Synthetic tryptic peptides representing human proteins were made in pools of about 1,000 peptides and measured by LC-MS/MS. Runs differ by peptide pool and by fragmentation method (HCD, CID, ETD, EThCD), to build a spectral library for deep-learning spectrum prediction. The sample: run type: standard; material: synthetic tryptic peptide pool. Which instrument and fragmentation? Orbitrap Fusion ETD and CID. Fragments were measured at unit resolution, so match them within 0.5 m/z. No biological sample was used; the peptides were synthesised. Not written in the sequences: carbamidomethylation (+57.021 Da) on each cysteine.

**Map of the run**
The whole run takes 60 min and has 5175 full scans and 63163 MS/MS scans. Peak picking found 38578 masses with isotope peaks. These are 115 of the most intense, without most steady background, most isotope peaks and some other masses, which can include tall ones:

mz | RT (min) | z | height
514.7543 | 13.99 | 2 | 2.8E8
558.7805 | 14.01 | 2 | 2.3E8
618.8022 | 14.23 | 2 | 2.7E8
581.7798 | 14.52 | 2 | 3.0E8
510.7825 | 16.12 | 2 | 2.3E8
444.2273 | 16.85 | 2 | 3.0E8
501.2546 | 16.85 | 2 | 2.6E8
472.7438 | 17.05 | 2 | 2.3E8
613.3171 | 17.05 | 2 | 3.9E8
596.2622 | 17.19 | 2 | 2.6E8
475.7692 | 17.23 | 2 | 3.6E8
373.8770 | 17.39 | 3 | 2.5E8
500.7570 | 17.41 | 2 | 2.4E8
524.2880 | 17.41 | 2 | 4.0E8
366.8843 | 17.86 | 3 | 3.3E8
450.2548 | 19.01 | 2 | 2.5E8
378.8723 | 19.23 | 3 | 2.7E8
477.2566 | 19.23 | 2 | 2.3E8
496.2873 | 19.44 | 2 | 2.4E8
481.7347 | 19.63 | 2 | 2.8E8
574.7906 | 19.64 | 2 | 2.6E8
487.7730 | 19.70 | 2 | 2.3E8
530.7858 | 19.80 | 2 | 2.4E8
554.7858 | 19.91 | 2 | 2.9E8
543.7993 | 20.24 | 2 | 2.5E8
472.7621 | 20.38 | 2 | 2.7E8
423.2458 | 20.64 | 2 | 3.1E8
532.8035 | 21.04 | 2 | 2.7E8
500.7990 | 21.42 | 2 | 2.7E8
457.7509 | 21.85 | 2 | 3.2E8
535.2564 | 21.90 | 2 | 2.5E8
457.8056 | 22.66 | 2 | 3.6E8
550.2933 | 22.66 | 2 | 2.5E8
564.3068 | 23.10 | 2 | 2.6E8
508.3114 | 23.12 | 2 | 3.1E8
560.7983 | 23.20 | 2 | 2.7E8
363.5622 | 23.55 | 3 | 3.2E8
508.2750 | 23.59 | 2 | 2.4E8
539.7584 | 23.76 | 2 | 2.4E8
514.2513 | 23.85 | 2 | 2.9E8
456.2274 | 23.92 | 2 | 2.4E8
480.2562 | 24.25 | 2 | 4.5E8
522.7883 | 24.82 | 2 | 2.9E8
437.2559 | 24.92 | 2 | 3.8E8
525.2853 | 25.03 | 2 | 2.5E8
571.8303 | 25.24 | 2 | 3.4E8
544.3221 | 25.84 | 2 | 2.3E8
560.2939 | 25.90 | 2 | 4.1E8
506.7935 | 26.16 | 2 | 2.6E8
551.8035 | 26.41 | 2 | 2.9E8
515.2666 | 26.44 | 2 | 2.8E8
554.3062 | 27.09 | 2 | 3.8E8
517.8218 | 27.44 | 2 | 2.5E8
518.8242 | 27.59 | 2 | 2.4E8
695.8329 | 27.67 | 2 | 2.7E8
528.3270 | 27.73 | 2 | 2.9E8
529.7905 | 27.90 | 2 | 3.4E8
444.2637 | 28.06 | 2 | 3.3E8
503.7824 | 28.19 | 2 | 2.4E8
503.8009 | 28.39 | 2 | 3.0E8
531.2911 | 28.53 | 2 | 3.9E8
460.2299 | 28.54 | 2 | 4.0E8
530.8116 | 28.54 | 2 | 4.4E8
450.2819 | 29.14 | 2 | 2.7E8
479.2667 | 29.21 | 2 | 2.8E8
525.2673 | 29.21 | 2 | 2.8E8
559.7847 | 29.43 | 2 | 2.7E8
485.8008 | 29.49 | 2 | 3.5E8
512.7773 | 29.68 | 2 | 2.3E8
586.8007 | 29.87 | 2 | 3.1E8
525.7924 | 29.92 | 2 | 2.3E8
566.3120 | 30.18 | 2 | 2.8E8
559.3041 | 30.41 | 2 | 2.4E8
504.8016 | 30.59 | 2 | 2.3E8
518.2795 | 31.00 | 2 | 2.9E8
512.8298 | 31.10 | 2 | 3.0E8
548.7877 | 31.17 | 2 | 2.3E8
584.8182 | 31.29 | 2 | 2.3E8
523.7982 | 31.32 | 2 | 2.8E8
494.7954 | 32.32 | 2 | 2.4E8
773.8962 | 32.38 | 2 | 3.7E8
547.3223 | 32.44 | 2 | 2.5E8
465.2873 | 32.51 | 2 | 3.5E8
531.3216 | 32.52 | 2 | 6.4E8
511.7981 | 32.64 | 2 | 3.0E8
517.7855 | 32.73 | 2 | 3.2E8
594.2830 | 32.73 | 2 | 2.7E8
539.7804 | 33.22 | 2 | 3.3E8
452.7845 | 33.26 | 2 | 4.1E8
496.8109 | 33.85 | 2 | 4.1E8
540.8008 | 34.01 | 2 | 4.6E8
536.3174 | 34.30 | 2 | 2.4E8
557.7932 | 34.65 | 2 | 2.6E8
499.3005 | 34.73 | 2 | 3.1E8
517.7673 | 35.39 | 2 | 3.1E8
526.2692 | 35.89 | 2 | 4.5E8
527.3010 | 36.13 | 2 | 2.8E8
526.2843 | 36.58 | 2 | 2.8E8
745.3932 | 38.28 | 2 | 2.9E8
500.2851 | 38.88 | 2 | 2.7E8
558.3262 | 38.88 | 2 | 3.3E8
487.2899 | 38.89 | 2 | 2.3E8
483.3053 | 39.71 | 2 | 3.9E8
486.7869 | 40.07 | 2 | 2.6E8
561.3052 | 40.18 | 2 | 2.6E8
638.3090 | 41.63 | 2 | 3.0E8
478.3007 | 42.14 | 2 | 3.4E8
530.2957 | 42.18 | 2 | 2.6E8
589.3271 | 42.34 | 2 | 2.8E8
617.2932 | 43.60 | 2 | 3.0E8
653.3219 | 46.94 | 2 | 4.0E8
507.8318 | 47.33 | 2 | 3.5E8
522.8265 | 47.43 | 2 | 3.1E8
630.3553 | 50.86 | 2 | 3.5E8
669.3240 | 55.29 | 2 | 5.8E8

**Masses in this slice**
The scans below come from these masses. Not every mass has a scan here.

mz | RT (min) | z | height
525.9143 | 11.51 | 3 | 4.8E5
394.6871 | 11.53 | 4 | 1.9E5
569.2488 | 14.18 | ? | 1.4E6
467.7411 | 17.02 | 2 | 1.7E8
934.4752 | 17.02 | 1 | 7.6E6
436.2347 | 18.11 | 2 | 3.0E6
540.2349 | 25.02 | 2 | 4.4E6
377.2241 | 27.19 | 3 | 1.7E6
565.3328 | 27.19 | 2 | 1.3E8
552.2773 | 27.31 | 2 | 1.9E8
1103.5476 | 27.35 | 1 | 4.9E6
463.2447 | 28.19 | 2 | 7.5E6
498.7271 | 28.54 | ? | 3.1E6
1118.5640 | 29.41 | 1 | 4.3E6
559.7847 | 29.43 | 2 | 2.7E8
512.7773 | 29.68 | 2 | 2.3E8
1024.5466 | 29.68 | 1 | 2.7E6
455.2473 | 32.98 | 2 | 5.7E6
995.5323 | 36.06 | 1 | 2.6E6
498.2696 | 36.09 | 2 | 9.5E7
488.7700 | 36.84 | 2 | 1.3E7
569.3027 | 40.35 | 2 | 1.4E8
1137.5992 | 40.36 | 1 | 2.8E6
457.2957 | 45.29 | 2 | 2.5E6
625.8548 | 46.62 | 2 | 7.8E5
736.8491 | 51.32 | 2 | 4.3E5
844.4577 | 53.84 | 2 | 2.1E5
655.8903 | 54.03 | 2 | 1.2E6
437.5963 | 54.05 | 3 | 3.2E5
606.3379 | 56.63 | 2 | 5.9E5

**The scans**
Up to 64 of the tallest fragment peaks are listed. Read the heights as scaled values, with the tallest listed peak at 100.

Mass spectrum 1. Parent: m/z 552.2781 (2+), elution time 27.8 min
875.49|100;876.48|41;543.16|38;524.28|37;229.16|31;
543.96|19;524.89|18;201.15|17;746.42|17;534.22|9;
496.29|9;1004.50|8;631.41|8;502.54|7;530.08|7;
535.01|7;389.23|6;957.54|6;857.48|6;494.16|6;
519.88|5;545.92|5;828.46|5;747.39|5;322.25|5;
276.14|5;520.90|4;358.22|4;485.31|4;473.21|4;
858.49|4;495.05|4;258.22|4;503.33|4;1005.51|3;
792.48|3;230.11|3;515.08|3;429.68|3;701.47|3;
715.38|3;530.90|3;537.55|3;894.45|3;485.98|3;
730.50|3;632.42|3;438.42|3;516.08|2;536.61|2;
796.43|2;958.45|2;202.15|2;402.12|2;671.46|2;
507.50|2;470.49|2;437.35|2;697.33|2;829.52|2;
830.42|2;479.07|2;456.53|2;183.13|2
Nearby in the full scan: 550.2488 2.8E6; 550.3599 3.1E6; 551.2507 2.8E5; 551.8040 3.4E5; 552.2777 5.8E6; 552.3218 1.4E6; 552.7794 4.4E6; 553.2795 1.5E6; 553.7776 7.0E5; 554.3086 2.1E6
Call: VEEDELLEK (99%)
Peaks accounted for: a2+ (201.15); b2+ (229.16); y2-H2O+ (258.22); y2+ (276.14); b3+ (358.22); y3+ (389.23); b4+ (473.21); y4-NH3+ (485.31); p-H2O++ (543.16); y5+ (631.41); y5+ 13C (632.42); b6-H2O+ (697.33); b6+ (715.38); y6+ (746.42); y6+ 13C (747.39); b7+ (828.46); b7+ 13C (829.52); y7-H2O+ (857.48); y7+ (875.49); y7+ 13C (876.48); b8+ (957.54); b8+ 13C (958.45); y8+ (1004.50); y8+ 13C (1005.51)

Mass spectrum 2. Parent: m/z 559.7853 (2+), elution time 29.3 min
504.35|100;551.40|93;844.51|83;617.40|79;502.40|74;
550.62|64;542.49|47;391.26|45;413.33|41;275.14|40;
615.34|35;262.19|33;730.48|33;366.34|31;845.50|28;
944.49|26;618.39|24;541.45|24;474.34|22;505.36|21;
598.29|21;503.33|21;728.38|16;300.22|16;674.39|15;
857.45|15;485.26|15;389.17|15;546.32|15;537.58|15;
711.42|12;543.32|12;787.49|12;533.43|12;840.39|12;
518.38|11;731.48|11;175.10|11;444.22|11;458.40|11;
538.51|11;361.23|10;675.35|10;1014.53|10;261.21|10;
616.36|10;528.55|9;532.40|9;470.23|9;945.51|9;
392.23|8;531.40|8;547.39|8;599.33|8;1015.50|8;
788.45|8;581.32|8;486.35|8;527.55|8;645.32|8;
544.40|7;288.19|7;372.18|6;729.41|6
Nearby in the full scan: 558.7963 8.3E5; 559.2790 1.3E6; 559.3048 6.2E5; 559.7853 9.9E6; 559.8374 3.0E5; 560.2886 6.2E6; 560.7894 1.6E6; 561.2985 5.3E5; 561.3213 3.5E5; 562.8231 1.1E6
Call: NCNLILESR (99%)
Peaks accounted for: y1+ (175.10); y2+ (262.19); b2+ (275.14); a3+ (361.23); b3-NH3+ (372.18); b3+ (389.17); y3+ (391.26); y3+ 13C (392.23); b4-NH3+ (485.26); y4+ (504.35); y4+ 13C (505.36); p-H2O++ (550.62); b5-NH3+ (598.29); b5-NH3+ 13C (599.33); b5+ (615.34); b5+ 13C (616.36); y5+ (617.40); y5+ 13C (618.39); b6-NH3+ (711.42); b6+ (728.38); b6+ 13C (729.41); y6+ (730.48); y6+ 13C (731.48); b7-NH3+ (840.39); y7+ (844.51); y7+ 13C (845.50); b7+ (857.45); b8+ (944.49); b8+ 13C (945.51)

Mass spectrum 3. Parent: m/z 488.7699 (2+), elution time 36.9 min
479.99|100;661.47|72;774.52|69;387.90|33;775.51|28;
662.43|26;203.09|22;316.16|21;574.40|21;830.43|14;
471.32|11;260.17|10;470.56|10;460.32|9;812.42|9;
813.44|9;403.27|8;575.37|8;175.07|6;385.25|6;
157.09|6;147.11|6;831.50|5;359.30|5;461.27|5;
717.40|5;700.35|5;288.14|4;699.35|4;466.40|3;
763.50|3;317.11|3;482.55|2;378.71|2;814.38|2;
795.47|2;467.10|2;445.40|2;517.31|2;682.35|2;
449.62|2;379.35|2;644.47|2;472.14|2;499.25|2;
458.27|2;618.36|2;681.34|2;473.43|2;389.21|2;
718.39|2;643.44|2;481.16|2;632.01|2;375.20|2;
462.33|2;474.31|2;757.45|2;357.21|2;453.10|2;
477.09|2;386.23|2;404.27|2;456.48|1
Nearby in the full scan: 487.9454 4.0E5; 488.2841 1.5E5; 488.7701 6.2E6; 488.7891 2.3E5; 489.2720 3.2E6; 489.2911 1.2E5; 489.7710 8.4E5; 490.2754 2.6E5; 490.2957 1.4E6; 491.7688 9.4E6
Call: SDLSNTVIK (99%)
Peaks accounted for: y1+ (147.11); a2+ (175.07); b2+ (203.09); y2+ (260.17); a3+ (288.14); b3+ (316.16); y3+ (359.30); b4-H2O+ (385.25); b4-H2O+ 13C (386.23); y7++ (387.90); b4+ (403.27); b4+ 13C (404.27); y8++ (445.40); y4+ (460.32); p-H2O++ (479.99); b5+ (517.31); y5+ (574.40); y5+ 13C (575.37); y6+ (661.47); y6+ 13C (662.43); b7-H2O+ (699.35); b7-NH3+ (700.35); b7+ (717.40); b7+ 13C (718.39); y7+ (774.52); y7+ 13C (775.51); b8-H2O+ (812.42); b8+ (830.43); b8+ 13C (831.50)

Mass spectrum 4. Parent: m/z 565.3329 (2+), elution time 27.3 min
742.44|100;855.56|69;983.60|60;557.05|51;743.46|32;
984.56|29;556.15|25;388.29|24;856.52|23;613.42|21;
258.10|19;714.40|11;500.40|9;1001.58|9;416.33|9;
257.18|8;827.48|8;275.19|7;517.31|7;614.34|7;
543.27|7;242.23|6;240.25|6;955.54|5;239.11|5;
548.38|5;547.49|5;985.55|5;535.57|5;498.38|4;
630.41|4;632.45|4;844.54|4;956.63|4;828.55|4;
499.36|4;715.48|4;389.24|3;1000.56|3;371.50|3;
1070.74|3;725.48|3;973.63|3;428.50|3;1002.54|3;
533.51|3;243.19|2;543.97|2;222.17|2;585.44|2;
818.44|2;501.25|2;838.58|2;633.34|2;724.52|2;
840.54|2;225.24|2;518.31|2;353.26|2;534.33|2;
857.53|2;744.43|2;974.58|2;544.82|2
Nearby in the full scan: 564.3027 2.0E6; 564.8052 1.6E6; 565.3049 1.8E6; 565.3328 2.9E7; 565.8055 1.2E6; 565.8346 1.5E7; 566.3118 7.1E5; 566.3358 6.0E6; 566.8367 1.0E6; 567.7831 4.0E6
Call: RETLLEIQK (99%)
Peaks accounted for: y2-H2O+ (257.18); a2+ or y2-NH3+ (258.10); y2+ (275.19); y3+ (388.29); y3+ 13C (389.24); b4+ (500.40); b4+ 13C (501.25); y4+ (517.31); y4+ 13C (518.31); p-H2O++ (556.15); a5+ (585.44); b5+ (613.42); b5+ 13C (614.34); y5+ (630.41); a6+ (714.40); b6-H2O+ (724.52); b6+ (742.44); y6+ (743.46); y6+ 13C (744.43); b7-NH3+ (838.58); y7+ (844.54); b7+ (855.56); b7+ 13C (856.52); y8+ (973.63); y8+ 13C (974.58); b8+ (983.60); b8+ 13C (984.56)

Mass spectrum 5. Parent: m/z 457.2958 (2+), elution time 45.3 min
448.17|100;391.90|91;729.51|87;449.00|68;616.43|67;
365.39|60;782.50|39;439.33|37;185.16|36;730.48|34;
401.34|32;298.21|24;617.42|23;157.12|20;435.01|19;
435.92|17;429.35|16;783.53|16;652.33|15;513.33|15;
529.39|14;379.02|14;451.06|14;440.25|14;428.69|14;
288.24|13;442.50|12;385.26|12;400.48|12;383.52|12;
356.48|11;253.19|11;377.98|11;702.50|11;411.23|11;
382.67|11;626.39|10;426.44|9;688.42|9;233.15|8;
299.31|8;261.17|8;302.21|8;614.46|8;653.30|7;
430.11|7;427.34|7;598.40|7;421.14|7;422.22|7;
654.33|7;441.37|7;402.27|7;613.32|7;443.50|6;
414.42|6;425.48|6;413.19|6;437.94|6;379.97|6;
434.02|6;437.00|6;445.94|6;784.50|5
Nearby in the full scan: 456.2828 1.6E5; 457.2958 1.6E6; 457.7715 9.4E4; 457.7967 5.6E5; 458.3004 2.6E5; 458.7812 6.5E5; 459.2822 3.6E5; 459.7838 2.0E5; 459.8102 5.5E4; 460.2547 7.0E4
Call: ALLSQLRI (99%)
Peaks accounted for: a2+ (157.12); b2+ (185.16); y2+ (288.24); b3+ (298.21); y6++ (365.39); b4+ (385.26); b7++ (391.90); y3+ (401.34); y3+ 13C (402.27); p-H2O++ (448.17); b5+ (513.33); y4+ (529.39); y5+ (616.43); y5+ 13C (617.42); b6+ (626.39); y6+ (729.51); y6+ 13C (730.48); b7+ (782.50); b7+ 13C (783.53)

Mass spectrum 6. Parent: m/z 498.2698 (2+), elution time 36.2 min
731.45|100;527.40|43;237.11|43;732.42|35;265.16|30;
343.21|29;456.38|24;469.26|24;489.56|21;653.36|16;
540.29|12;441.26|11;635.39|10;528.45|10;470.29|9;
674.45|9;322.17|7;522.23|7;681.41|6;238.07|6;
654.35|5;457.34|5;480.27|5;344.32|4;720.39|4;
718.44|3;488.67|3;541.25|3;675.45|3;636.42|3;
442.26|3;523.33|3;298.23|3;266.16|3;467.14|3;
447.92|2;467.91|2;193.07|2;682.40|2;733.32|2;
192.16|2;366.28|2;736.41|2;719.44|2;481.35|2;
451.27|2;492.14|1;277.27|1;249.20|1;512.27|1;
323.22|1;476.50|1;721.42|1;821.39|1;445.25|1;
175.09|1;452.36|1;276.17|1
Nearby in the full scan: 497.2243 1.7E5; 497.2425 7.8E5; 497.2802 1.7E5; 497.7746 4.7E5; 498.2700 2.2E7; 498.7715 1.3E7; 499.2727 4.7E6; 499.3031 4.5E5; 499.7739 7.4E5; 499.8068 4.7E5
Call: TYGFALPAR (99%)
Peaks accounted for: a2+ (237.11); b2+ (265.16); b3+ (322.17); y3+ (343.21); a4+ (441.26); y8++ (447.92); y4+ (456.38); y4+ 13C (457.34); b4+ (469.26); b4+ 13C (470.29); p-H2O++ (489.56); b5-H2O+ (522.23); b5-H2O+ 13C (523.33); y5+ (527.40); y5+ 13C (528.45); b5+ (540.29); b5+ 13C (541.25); b6-H2O+ (635.39); b6-H2O+ 13C (636.42); b6+ (653.36); b6+ 13C (654.35); y6+ (674.45); y6+ 13C (675.45); y7+ (731.45); y7+ 13C (732.42)

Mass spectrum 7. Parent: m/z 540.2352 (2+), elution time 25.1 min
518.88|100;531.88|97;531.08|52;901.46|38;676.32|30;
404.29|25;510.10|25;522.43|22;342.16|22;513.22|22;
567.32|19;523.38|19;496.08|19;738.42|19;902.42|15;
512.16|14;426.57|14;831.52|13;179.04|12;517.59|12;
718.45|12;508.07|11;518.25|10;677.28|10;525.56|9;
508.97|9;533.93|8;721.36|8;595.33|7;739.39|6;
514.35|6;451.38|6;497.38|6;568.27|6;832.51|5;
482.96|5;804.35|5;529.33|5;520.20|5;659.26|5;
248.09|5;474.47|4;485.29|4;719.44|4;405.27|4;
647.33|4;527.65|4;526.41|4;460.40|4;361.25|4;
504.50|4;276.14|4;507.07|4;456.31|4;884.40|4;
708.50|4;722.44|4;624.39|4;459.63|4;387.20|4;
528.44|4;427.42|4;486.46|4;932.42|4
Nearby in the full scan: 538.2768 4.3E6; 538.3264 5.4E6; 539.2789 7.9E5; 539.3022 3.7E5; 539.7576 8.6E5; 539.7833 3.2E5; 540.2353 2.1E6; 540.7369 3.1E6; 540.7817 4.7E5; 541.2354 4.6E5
Call: KFQYGNYC (99%)
Peaks accounted for: y1+ (179.04); b2+ (276.14); y2+ (342.16); b3-NH3+ (387.20); b3+ (404.29); b3+ 13C (405.27); y3+ (456.31); y4+ (513.22); y4+ 13C (514.35); p-H2O++ (531.08); b4+ (567.32); b4+ 13C (568.27); b5+ (624.39); y5-NH3+ (659.26); y5+ (676.32); y5+ 13C (677.28); b6-NH3+ (721.36); b6-NH3+ 13C (722.44); b6+ (738.42); b6+ 13C (739.39); y6+ (804.35); b7-NH3+ (884.40); b7+ (901.46); b7+ 13C (902.42)

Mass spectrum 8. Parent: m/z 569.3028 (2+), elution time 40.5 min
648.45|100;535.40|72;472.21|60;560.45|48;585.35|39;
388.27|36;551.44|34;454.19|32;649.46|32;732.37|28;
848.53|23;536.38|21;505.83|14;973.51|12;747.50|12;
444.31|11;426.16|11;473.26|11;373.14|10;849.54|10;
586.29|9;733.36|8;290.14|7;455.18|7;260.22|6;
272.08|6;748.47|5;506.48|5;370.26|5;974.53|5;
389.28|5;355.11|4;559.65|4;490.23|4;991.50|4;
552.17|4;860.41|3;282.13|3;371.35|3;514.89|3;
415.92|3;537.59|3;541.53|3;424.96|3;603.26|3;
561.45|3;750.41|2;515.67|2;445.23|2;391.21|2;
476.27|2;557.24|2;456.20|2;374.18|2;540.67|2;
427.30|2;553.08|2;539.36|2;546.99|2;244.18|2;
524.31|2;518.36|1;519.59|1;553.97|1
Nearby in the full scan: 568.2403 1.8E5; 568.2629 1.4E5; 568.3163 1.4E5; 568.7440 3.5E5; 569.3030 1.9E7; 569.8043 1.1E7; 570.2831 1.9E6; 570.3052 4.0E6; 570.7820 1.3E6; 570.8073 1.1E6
Call: ECTVLFQIK (99%)
Peaks accounted for: y2+ (260.22); b2-H2O+ (272.08); b2+ (290.14); y3-H2O+ (370.26); b3-H2O+ (373.14); b3-H2O+ 13C (374.18); y3+ (388.27); y3+ 13C (389.28); b3+ (391.21); y7++ (424.96); b4-H2O+ (472.21); b4-H2O+ 13C (473.26); b4+ (490.23); y4+ (535.40); y4+ 13C (536.38); p-H2O++ (560.45); b5-H2O+ (585.35); b5-H2O+ 13C (586.29); b5+ (603.26); y5+ (648.45); y5+ 13C (649.46); b6-H2O+ (732.37); b6-H2O+ 13C (733.36); y6+ (747.50); y6+ 13C (748.47); b6+ (750.41); y7+ (848.53); y7+ 13C (849.54); b7-H2O+ (860.41); b8-H2O+ (973.51)

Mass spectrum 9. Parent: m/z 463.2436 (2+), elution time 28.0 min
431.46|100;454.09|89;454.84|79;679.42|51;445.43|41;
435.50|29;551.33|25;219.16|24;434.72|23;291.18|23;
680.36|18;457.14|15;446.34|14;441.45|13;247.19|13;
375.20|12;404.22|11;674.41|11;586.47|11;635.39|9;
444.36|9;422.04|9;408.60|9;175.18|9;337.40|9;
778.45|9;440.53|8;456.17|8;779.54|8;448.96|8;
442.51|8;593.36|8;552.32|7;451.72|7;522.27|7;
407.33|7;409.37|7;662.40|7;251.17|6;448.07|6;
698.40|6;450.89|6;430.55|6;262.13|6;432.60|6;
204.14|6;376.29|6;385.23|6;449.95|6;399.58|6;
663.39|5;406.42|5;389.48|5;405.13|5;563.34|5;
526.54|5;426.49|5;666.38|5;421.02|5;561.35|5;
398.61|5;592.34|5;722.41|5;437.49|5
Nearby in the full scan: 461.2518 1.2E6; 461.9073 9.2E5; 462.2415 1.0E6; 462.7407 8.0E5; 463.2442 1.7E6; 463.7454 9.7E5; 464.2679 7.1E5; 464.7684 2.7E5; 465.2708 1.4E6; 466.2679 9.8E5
Call: M[Oxidation]VQFLSGK (99%)
Peaks accounted for: y2+ (204.14); a2+ (219.16); b2+ (247.19); y3+ (291.18); b3+ (375.20); y4+ (404.22); p-H2O++ (454.09); b4+ (522.27); y5+ (551.33); y5+ 13C (552.32); b5+ (635.39); y6-NH3+ (662.40); y6+ (679.42); y6+ 13C (680.36); b6+ (722.41); y7+ (778.45)

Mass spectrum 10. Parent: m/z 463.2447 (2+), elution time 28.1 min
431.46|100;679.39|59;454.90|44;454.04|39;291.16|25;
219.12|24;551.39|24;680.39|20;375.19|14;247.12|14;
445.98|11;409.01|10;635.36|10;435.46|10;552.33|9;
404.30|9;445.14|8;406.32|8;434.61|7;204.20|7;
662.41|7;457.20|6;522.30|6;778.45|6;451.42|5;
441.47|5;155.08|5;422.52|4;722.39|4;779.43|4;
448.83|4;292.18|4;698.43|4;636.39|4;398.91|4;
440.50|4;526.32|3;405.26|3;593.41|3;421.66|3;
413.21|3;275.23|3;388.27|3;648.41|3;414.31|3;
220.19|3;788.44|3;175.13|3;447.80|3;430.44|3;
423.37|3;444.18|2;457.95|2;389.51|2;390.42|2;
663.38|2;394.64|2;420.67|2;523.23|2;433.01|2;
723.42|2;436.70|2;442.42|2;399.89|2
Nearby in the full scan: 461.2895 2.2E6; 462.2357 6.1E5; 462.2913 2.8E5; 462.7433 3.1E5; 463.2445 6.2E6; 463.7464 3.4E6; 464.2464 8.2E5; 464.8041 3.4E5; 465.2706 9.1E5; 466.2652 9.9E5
The same precursor as scan 9 and at about the same time. The peaks in common include that scan's b5+, b6+, y2+, y3+, y4+, y5+, y6+ and y7+.
Call: M[Oxidation]VQFLSGK (99%)
Peaks accounted for: y2+ (204.20); a2+ (219.12); b2+ (247.12); y3+ (291.16); b3+ (375.19); y4+ (404.30); y4+ 13C (405.26); p-H2O++ (454.04); b4+ (522.30); b4+ 13C (523.23); y5+ (551.39); y5+ 13C (552.33); b5+ (635.36); b5+ 13C (636.39); y6-NH3+ (662.41); y6-NH3+ 13C (663.38); y6+ (679.39); y6+ 13C (680.39); b6+ (722.39); b6+ 13C (723.42); y7+ (778.45); b7+ (779.43)

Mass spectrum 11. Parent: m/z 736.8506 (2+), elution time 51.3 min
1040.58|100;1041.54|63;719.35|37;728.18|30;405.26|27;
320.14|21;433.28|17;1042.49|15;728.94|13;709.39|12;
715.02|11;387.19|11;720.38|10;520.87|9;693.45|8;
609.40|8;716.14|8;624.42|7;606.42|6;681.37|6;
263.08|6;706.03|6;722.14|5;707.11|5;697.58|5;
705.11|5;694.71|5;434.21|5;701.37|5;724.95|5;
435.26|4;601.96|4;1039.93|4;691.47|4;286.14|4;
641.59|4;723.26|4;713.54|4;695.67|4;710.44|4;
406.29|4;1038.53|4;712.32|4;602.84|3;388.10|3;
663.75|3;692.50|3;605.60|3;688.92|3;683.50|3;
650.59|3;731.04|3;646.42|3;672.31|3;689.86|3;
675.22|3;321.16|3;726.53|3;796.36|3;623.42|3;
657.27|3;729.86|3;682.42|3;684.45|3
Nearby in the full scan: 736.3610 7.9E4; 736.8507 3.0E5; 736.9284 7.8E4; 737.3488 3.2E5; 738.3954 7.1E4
Call: FDGLPFDFVGACK (95%)
Peaks accounted for: b2+ (263.08); b3+ (320.14); a4+ (405.26); b4+ (433.28); b4+ 13C (434.21); y4+ (435.26); y9++ (520.87); y6+ (681.37); y6+ 13C (682.42); p-H2O++ (728.18); y7+ (796.36); b9+ (1038.53); y9+ (1040.58); y9+ 13C (1041.54)

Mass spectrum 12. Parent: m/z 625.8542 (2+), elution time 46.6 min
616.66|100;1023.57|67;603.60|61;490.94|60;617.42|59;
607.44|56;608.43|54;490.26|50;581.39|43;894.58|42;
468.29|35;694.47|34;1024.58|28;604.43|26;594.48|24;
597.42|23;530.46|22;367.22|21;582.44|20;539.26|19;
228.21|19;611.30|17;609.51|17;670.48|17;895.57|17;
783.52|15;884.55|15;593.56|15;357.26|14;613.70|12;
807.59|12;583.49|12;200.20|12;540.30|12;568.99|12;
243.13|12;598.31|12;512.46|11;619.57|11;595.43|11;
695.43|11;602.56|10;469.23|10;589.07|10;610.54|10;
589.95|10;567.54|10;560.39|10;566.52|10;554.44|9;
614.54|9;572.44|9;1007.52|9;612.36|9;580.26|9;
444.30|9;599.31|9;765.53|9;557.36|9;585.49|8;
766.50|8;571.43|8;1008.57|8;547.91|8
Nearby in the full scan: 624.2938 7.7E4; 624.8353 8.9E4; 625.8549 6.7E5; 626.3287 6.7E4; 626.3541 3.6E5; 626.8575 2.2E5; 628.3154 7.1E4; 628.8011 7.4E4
Call: NLESILITYGK (99%)
Peaks accounted for: a2+ (200.20); b2+ (228.21); b3+ (357.26); y3+ (367.22); b4+ (444.30); y4+ (468.29); y4+ 13C (469.23); y9++ (512.46); b5-H2O+ (539.26); b5+ (557.36); y10++ (568.99); y5+ (581.39); y5+ 13C (582.44); p-H2O++ (616.66); b6+ (670.48); y6+ (694.47); y6+ 13C (695.43); b7-H2O+ (765.53); b7+ (783.52); y7+ (807.59); b8+ (884.55); y8+ (894.58); y8+ 13C (895.57); y9+ (1023.57); y9+ 13C (1024.58)

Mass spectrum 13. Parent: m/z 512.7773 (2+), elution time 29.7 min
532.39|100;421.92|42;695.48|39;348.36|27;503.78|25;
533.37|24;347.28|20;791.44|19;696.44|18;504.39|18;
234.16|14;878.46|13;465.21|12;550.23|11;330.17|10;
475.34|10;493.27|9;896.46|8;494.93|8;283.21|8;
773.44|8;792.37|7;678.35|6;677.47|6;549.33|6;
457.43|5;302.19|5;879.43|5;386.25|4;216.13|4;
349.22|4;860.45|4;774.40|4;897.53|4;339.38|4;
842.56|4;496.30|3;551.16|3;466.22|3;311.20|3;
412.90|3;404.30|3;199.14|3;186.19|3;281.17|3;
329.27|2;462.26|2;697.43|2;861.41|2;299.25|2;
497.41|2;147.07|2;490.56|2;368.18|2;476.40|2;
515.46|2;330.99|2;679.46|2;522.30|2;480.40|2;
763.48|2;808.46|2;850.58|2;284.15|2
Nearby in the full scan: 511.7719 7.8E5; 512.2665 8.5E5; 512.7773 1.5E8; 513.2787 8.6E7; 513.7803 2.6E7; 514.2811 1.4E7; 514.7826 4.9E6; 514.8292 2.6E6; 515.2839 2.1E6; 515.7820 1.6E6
Call: [Gln->pyro-Glu]-QAFYGKLSK (99%)
Peaks accounted for: y1+ (147.07); y2-H2O+ (216.13); y2+ (234.16); a3+ (302.19); y3-H2O+ (329.27); b3+ (330.17); y3+ (347.28); y6++ (348.36); y7++ (421.92); a4+ (465.21); y4+ (475.34); y4+ 13C (476.40); b4+ (493.27); p-H2O++ (503.78); y5+ (532.39); y5+ 13C (533.37); b5+ (550.23); b5+ 13C (551.16); y6-H2O+ (677.47); b6+ (678.35); b6+ 13C (679.46); y6+ (695.48); y6+ 13C (696.44); b7-H2O+ (773.44); b7+ (791.44); b7+ 13C (792.37); y7+ (842.56); b8-H2O+ (860.45); b8+ (878.46); b8+ 13C (879.43); y8-NH3+ (896.46); y8-NH3+ 13C (897.53)

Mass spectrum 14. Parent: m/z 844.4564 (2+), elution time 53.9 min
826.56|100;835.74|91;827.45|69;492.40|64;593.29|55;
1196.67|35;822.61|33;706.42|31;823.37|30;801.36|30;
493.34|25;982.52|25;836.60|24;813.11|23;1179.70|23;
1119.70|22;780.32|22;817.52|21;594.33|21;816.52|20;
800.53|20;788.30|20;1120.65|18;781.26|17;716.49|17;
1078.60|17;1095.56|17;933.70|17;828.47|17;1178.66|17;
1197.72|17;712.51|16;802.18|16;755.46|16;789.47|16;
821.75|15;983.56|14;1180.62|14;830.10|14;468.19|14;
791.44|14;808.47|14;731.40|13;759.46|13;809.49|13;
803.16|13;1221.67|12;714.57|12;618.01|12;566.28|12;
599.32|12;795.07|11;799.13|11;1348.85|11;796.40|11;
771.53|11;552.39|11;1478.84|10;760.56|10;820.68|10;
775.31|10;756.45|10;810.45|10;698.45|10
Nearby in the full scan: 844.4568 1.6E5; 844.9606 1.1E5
Call: PLEQTWNILTPFTK (99%)
Peaks accounted for: b4+ (468.19); y4+ (492.40); y4+ 13C (493.34); b5-NH3+ (552.39); y5+ (593.29); y5+ 13C (594.33); y6+ (706.42); b6+ (755.46); p-H2O++ (835.74); y8+ (933.70); b8+ (982.52); b8+ 13C (983.56); b9-NH3+ (1078.60); b9+ (1095.56); y9+ (1119.70); y9+ 13C (1120.65); b10-H2O+ (1178.66); b10-NH3+ (1179.70); b10-NH3+ 13C (1180.62); b10+ (1196.67); b10+ 13C (1197.72); y11+ (1348.85)

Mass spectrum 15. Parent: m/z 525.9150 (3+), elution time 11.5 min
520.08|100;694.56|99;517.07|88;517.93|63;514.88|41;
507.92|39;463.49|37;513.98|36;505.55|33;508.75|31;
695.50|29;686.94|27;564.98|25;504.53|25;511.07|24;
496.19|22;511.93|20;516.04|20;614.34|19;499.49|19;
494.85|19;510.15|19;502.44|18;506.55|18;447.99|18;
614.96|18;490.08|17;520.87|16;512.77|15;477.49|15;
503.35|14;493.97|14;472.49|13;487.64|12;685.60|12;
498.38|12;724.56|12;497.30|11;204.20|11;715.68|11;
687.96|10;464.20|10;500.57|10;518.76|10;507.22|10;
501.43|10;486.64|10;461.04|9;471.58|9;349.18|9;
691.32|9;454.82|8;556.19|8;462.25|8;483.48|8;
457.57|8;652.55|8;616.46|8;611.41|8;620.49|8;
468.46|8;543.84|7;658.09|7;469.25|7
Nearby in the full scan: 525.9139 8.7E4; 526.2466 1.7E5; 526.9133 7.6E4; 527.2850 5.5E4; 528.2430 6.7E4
Call: GMCVHATKTQEEGK (90%)
Peaks accounted for: y2+ (204.20); b3+ (349.18); y8++ (461.04); y12+++ (463.49); b9++ (493.97); y9++ (496.19); p-H2O+++ (520.08); y10++ (564.98); y11++ (614.34); b12++ (686.94); y6+ (691.32); y12++ (694.56)

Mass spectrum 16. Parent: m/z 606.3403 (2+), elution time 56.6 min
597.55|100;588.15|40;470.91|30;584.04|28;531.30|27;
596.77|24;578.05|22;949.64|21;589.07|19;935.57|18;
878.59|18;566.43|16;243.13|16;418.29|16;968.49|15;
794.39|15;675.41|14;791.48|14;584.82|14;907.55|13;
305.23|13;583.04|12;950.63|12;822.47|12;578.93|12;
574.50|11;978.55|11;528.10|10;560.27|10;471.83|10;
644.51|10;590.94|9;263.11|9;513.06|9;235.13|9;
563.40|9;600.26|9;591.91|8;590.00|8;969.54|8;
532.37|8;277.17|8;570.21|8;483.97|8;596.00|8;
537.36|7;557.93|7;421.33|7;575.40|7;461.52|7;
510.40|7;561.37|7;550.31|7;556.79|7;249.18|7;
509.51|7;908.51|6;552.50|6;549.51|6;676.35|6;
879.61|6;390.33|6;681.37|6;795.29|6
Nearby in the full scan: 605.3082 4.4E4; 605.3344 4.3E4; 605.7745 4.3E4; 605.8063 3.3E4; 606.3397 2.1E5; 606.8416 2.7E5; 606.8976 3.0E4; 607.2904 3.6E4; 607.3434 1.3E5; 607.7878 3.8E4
Call: DFASFLLIASK (99%)
Peaks accounted for: a2+ (235.13); b2+ (263.11); y3+ (305.23); y4+ (418.29); b4+ (421.33); y5+ (531.30); y5+ 13C (532.37); b5-H2O+ (550.31); p-H2O++ (597.55); y6+ (644.51); b6+ (681.37); y7+ (791.48); b7+ (794.39); b7+ 13C (795.29); y8+ (878.59); b8+ (907.55); b8+ 13C (908.51); y9+ (949.64); y9+ 13C (950.63); b9+ (978.55)

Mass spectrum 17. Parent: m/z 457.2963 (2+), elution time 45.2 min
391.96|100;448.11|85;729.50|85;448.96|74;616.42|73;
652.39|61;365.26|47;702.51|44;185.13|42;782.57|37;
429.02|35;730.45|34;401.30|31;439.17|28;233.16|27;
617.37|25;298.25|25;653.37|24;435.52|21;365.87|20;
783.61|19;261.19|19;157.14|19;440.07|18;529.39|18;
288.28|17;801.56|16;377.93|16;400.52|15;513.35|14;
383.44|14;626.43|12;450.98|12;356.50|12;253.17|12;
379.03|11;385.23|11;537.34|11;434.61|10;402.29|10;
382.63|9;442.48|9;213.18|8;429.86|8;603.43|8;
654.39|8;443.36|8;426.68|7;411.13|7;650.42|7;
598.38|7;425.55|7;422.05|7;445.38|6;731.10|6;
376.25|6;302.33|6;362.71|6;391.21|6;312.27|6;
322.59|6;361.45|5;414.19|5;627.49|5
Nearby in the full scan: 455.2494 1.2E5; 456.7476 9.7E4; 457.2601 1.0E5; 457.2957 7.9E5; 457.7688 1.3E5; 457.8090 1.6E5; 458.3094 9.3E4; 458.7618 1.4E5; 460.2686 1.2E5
The same precursor as scan 5 and at about the same time. Shared peaks include that scan's b7+, b7++, y2+, y3+, y4+, y5+, y6+ and y6++.
Call: ALLSQLRI (99%)
Peaks accounted for: a2+ (157.14); b2+ (185.13); y2+ (288.28); b3+ (298.25); y6++ (365.26); b4+ (385.23); b7++ (391.96); y3+ (401.30); y3+ 13C (402.29); y7++ (422.05); p-H2O++ (448.11); b5+ (513.35); y4+ (529.39); y5-H2O+ (598.38); y5+ (616.42); y5+ 13C (617.37); b6+ (626.43); b6+ 13C (627.49); y6+ (729.50); y6+ 13C (730.45); b7+ (782.57); b7+ 13C (783.61)

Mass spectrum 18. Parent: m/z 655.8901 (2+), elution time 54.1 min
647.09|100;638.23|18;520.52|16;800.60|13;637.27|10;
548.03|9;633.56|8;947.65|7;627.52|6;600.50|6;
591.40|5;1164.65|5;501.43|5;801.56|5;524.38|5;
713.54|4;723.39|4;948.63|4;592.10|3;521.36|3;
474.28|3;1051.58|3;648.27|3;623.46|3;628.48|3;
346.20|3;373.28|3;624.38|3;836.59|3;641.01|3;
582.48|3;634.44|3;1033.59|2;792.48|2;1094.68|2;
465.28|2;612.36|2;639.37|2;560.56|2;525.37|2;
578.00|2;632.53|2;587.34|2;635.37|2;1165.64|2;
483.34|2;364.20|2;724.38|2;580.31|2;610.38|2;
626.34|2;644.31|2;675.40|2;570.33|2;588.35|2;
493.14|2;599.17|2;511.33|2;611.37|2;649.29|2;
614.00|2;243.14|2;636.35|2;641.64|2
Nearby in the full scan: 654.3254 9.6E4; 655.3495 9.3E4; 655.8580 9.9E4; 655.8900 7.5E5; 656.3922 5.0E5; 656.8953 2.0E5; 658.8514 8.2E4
Call: ESFFSLVKLLK (99%)
Peaks accounted for: b3-H2O+ (346.20); b3+ (364.20); y3+ (373.28); y4+ (501.43); y9++ (548.03); b5-H2O+ (580.31); y10++ (591.40); y5+ (600.50); p-H2O++ (647.09); y6+ (713.54); b7-H2O+ (792.48); y7+ (800.60); y7+ 13C (801.56); y8+ (947.65); y8+ 13C (948.63); b9-H2O+ (1033.59); b9+ (1051.58); y9+ (1094.68); b10+ (1164.65); b10+ 13C (1165.64)

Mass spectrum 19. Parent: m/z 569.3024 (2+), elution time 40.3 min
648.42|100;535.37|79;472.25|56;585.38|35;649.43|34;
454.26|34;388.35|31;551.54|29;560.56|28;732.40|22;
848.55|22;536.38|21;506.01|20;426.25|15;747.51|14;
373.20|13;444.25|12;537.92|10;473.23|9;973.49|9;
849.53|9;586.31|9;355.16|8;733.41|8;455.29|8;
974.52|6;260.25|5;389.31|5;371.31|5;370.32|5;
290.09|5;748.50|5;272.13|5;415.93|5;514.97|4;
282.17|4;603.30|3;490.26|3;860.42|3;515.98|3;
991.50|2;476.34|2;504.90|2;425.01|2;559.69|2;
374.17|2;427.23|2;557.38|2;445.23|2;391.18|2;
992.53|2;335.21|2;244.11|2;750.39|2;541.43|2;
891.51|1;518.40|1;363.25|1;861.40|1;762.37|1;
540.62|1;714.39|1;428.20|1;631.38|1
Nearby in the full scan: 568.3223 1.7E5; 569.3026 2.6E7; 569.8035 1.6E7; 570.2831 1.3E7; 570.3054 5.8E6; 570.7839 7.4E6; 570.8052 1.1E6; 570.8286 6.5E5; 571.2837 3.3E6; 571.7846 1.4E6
The same precursor as scan 8 and at about the same time. Recurring here: that scan's b6+, y2+, y3+, y4+, y5+, y6+, y7+ and y7++.
Call: ECTVLFQIK (99%)
Peaks accounted for: y2+ (260.25); b2-H2O+ (272.13); b2+ (290.09); y3-H2O+ (370.32); y3-NH3+ (371.31); b3-H2O+ (373.20); b3-H2O+ 13C (374.17); y3+ (388.35); y3+ 13C (389.31); b3+ (391.18); y7++ (425.01); b4-H2O+ (472.25); b4-H2O+ 13C (473.23); b4+ (490.26); y8++ (504.90); y4+ (535.37); y4+ 13C (536.38); p-H2O++ (560.56); b5-H2O+ (585.38); b5-H2O+ 13C (586.31); b5+ (603.30); y5+ (648.42); y5+ 13C (649.43); b6-H2O+ (732.40); b6-H2O+ 13C (733.41); y6+ (747.51); y6+ 13C (748.50); b6+ (750.39); y7+ (848.55); y7+ 13C (849.53); b7-H2O+ (860.42); b8-H2O+ (973.49); b8+ (991.50); b8+ 13C (992.53)

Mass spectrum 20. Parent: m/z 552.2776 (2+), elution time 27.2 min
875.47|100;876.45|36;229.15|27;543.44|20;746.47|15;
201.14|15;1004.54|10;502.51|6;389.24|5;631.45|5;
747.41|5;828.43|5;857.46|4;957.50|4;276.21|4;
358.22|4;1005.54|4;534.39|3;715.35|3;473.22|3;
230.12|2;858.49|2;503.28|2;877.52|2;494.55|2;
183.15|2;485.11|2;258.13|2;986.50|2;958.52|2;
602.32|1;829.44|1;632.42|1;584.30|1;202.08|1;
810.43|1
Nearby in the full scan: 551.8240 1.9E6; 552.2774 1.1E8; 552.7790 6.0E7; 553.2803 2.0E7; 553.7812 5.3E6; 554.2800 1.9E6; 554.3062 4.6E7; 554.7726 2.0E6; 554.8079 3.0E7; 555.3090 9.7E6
Same precursor as scan 1. Shared peaks include scan 1's b7+, b8+, y2+, y3+, y5+, y6+, y7+ and y8+.
Call: VEEDELLEK (99%)
Peaks accounted for: a2+ (201.14); b2+ (229.15); y2+ (276.21); b3+ (358.22); y3+ (389.24); b4+ (473.22); y4+ (502.51); p-H2O++ (543.44); b5-H2O+ (584.30); b5+ (602.32); y5+ (631.45); y5+ 13C (632.42); b6+ (715.35); y6+ (746.47); y6+ 13C (747.41); b7-H2O+ (810.43); b7+ (828.43); b7+ 13C (829.44); y7-H2O+ (857.46); y7+ (875.47); y7+ 13C (876.45); b8+ (957.50); b8+ 13C (958.52); y8-H2O+ (986.50); y8+ (1004.54); y8+ 13C (1005.54)

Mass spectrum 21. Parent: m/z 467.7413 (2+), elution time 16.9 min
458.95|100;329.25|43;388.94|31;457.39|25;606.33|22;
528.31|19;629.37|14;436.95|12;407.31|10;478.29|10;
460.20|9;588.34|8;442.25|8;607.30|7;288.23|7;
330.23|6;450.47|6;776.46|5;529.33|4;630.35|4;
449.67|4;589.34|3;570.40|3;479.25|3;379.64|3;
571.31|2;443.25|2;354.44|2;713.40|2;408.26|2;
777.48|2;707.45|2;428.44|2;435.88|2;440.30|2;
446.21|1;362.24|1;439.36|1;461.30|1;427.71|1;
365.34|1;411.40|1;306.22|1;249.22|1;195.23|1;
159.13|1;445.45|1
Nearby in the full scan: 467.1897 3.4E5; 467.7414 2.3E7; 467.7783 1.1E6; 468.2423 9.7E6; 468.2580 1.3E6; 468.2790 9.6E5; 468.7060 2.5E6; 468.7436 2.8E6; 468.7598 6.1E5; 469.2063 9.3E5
Call: GTFTAQPGR (99%)
Peaks accounted for: b3-H2O+ (288.23); y3+ (329.25); y7++ (388.94); b4+ (407.31); b4+ 13C (408.26); y4+ (457.39); p-H2O++ (458.95); b5-H2O+ (460.20); b5-H2O+ 13C (461.30); b5+ (478.29); b5+ 13C (479.25); y5+ (528.31); y5+ 13C (529.33); b6-H2O+ (588.34); b6+ (606.33); b6+ 13C (607.30); y6+ (629.37); y6+ 13C (630.35); y7+ (776.46); y7+ 13C (777.48)

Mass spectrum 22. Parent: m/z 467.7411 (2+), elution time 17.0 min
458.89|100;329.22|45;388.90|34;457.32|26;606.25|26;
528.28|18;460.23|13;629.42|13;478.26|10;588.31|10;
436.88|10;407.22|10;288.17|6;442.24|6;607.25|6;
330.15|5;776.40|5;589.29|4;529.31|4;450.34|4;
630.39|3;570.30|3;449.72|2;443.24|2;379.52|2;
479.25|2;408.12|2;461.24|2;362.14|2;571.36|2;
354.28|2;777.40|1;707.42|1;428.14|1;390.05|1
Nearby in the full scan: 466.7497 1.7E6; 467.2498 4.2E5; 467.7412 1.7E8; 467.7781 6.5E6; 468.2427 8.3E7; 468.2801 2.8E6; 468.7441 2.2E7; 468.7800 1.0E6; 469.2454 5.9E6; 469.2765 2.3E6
The same precursor as scan 21 and at about the same time. The peaks in common include that scan's b5+, b6+, y3+, y4+, y5+, y6+, y7+ and y7++.
Call: GTFTAQPGR (99%)
Peaks accounted for: b3-H2O+ (288.17); y3+ (329.22); y7++ (388.90); b4+ (407.22); b4+ 13C (408.12); a5+ (450.34); y4+ (457.32); p-H2O++ (458.89); b5-H2O+ (460.23); b5-H2O+ 13C (461.24); b5+ (478.26); b5+ 13C (479.25); y5+ (528.28); y5+ 13C (529.31); b6-H2O+ (588.31); b6+ (606.25); b6+ 13C (607.25); y6+ (629.42); y6+ 13C (630.39); y7+ (776.40); y7+ 13C (777.40)

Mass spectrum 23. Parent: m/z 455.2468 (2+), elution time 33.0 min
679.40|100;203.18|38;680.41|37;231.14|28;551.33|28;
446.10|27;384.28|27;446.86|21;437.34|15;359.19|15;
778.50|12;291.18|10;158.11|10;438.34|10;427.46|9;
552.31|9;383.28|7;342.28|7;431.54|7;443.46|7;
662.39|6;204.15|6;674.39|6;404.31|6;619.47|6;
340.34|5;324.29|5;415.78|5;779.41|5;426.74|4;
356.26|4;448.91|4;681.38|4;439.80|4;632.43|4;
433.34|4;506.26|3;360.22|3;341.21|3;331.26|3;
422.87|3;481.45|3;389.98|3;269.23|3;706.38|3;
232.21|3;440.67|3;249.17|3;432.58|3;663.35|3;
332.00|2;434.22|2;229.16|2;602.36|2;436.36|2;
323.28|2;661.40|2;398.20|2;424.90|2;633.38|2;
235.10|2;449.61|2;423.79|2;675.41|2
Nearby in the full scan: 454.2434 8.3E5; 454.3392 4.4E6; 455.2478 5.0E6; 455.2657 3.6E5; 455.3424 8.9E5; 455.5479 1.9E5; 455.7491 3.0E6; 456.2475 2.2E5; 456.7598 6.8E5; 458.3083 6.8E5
Relative to scan 9, this peptide measures about 15.99 Da lighter. Recurring here: scan 9's y2+, y3+, y4+, y5+, y6+ and y7+. Moved by the same mass: that scan's b2+ to 231.14, b3+ to 359.19, b4+ to 506.26, b5+ to 619.47, b6+ to 706.38.
Call: MVQFLSGK (99%)
Peaks accounted for: a2+ (203.18); y2+ (204.15); b2+ (231.14); y3+ (291.18); b3+ (359.19); b3+ 13C (360.22); y4+ (404.31); p-H2O++ (446.10); b4+ (506.26); y5+ (551.33); y5+ 13C (552.31); b5-NH3+ (602.36); b5+ (619.47); y6-H2O+ (661.40); y6-NH3+ (662.39); y6-NH3+ 13C (663.35); y6+ (679.40); y6+ 13C (680.41); b6+ (706.38); y7+ (778.50); y7+ 13C (779.41)

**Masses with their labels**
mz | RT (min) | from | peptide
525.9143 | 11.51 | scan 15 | GMCVHATKTQEEGK
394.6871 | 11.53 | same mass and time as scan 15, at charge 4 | GMCVHATKTQEEGK
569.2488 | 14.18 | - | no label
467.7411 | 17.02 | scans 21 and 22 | GTFTAQPGR
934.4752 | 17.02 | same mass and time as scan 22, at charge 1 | GTFTAQPGR
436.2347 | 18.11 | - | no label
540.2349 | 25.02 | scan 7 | KFQYGNYC
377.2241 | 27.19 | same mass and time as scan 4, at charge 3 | RETLLEIQK
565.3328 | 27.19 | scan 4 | RETLLEIQK
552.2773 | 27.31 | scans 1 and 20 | VEEDELLEK
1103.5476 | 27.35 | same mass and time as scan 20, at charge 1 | VEEDELLEK
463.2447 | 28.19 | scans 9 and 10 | M[Oxidation]VQFLSGK
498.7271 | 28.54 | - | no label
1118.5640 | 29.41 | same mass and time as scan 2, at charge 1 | NCNLILESR
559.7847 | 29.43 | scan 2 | NCNLILESR
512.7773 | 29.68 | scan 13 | [Gln->pyro-Glu]-QAFYGKLSK
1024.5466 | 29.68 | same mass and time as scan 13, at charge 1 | [Gln->pyro-Glu]-QAFYGKLSK
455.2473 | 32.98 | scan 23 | MVQFLSGK
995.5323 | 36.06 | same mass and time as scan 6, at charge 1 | TYGFALPAR
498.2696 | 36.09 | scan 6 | TYGFALPAR
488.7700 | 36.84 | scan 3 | SDLSNTVIK
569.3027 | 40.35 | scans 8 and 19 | ECTVLFQIK
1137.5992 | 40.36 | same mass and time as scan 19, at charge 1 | ECTVLFQIK
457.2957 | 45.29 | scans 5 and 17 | ALLSQLRI
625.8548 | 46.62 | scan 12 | NLESILITYGK
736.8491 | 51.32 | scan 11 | FDGLPFDFVGACK
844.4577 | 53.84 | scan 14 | PLEQTWNILTPFTK
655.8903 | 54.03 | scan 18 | ESFFSLVKLLK
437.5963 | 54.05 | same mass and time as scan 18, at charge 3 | ESFFSLVKLLK
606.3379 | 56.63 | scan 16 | DFASFLLIASK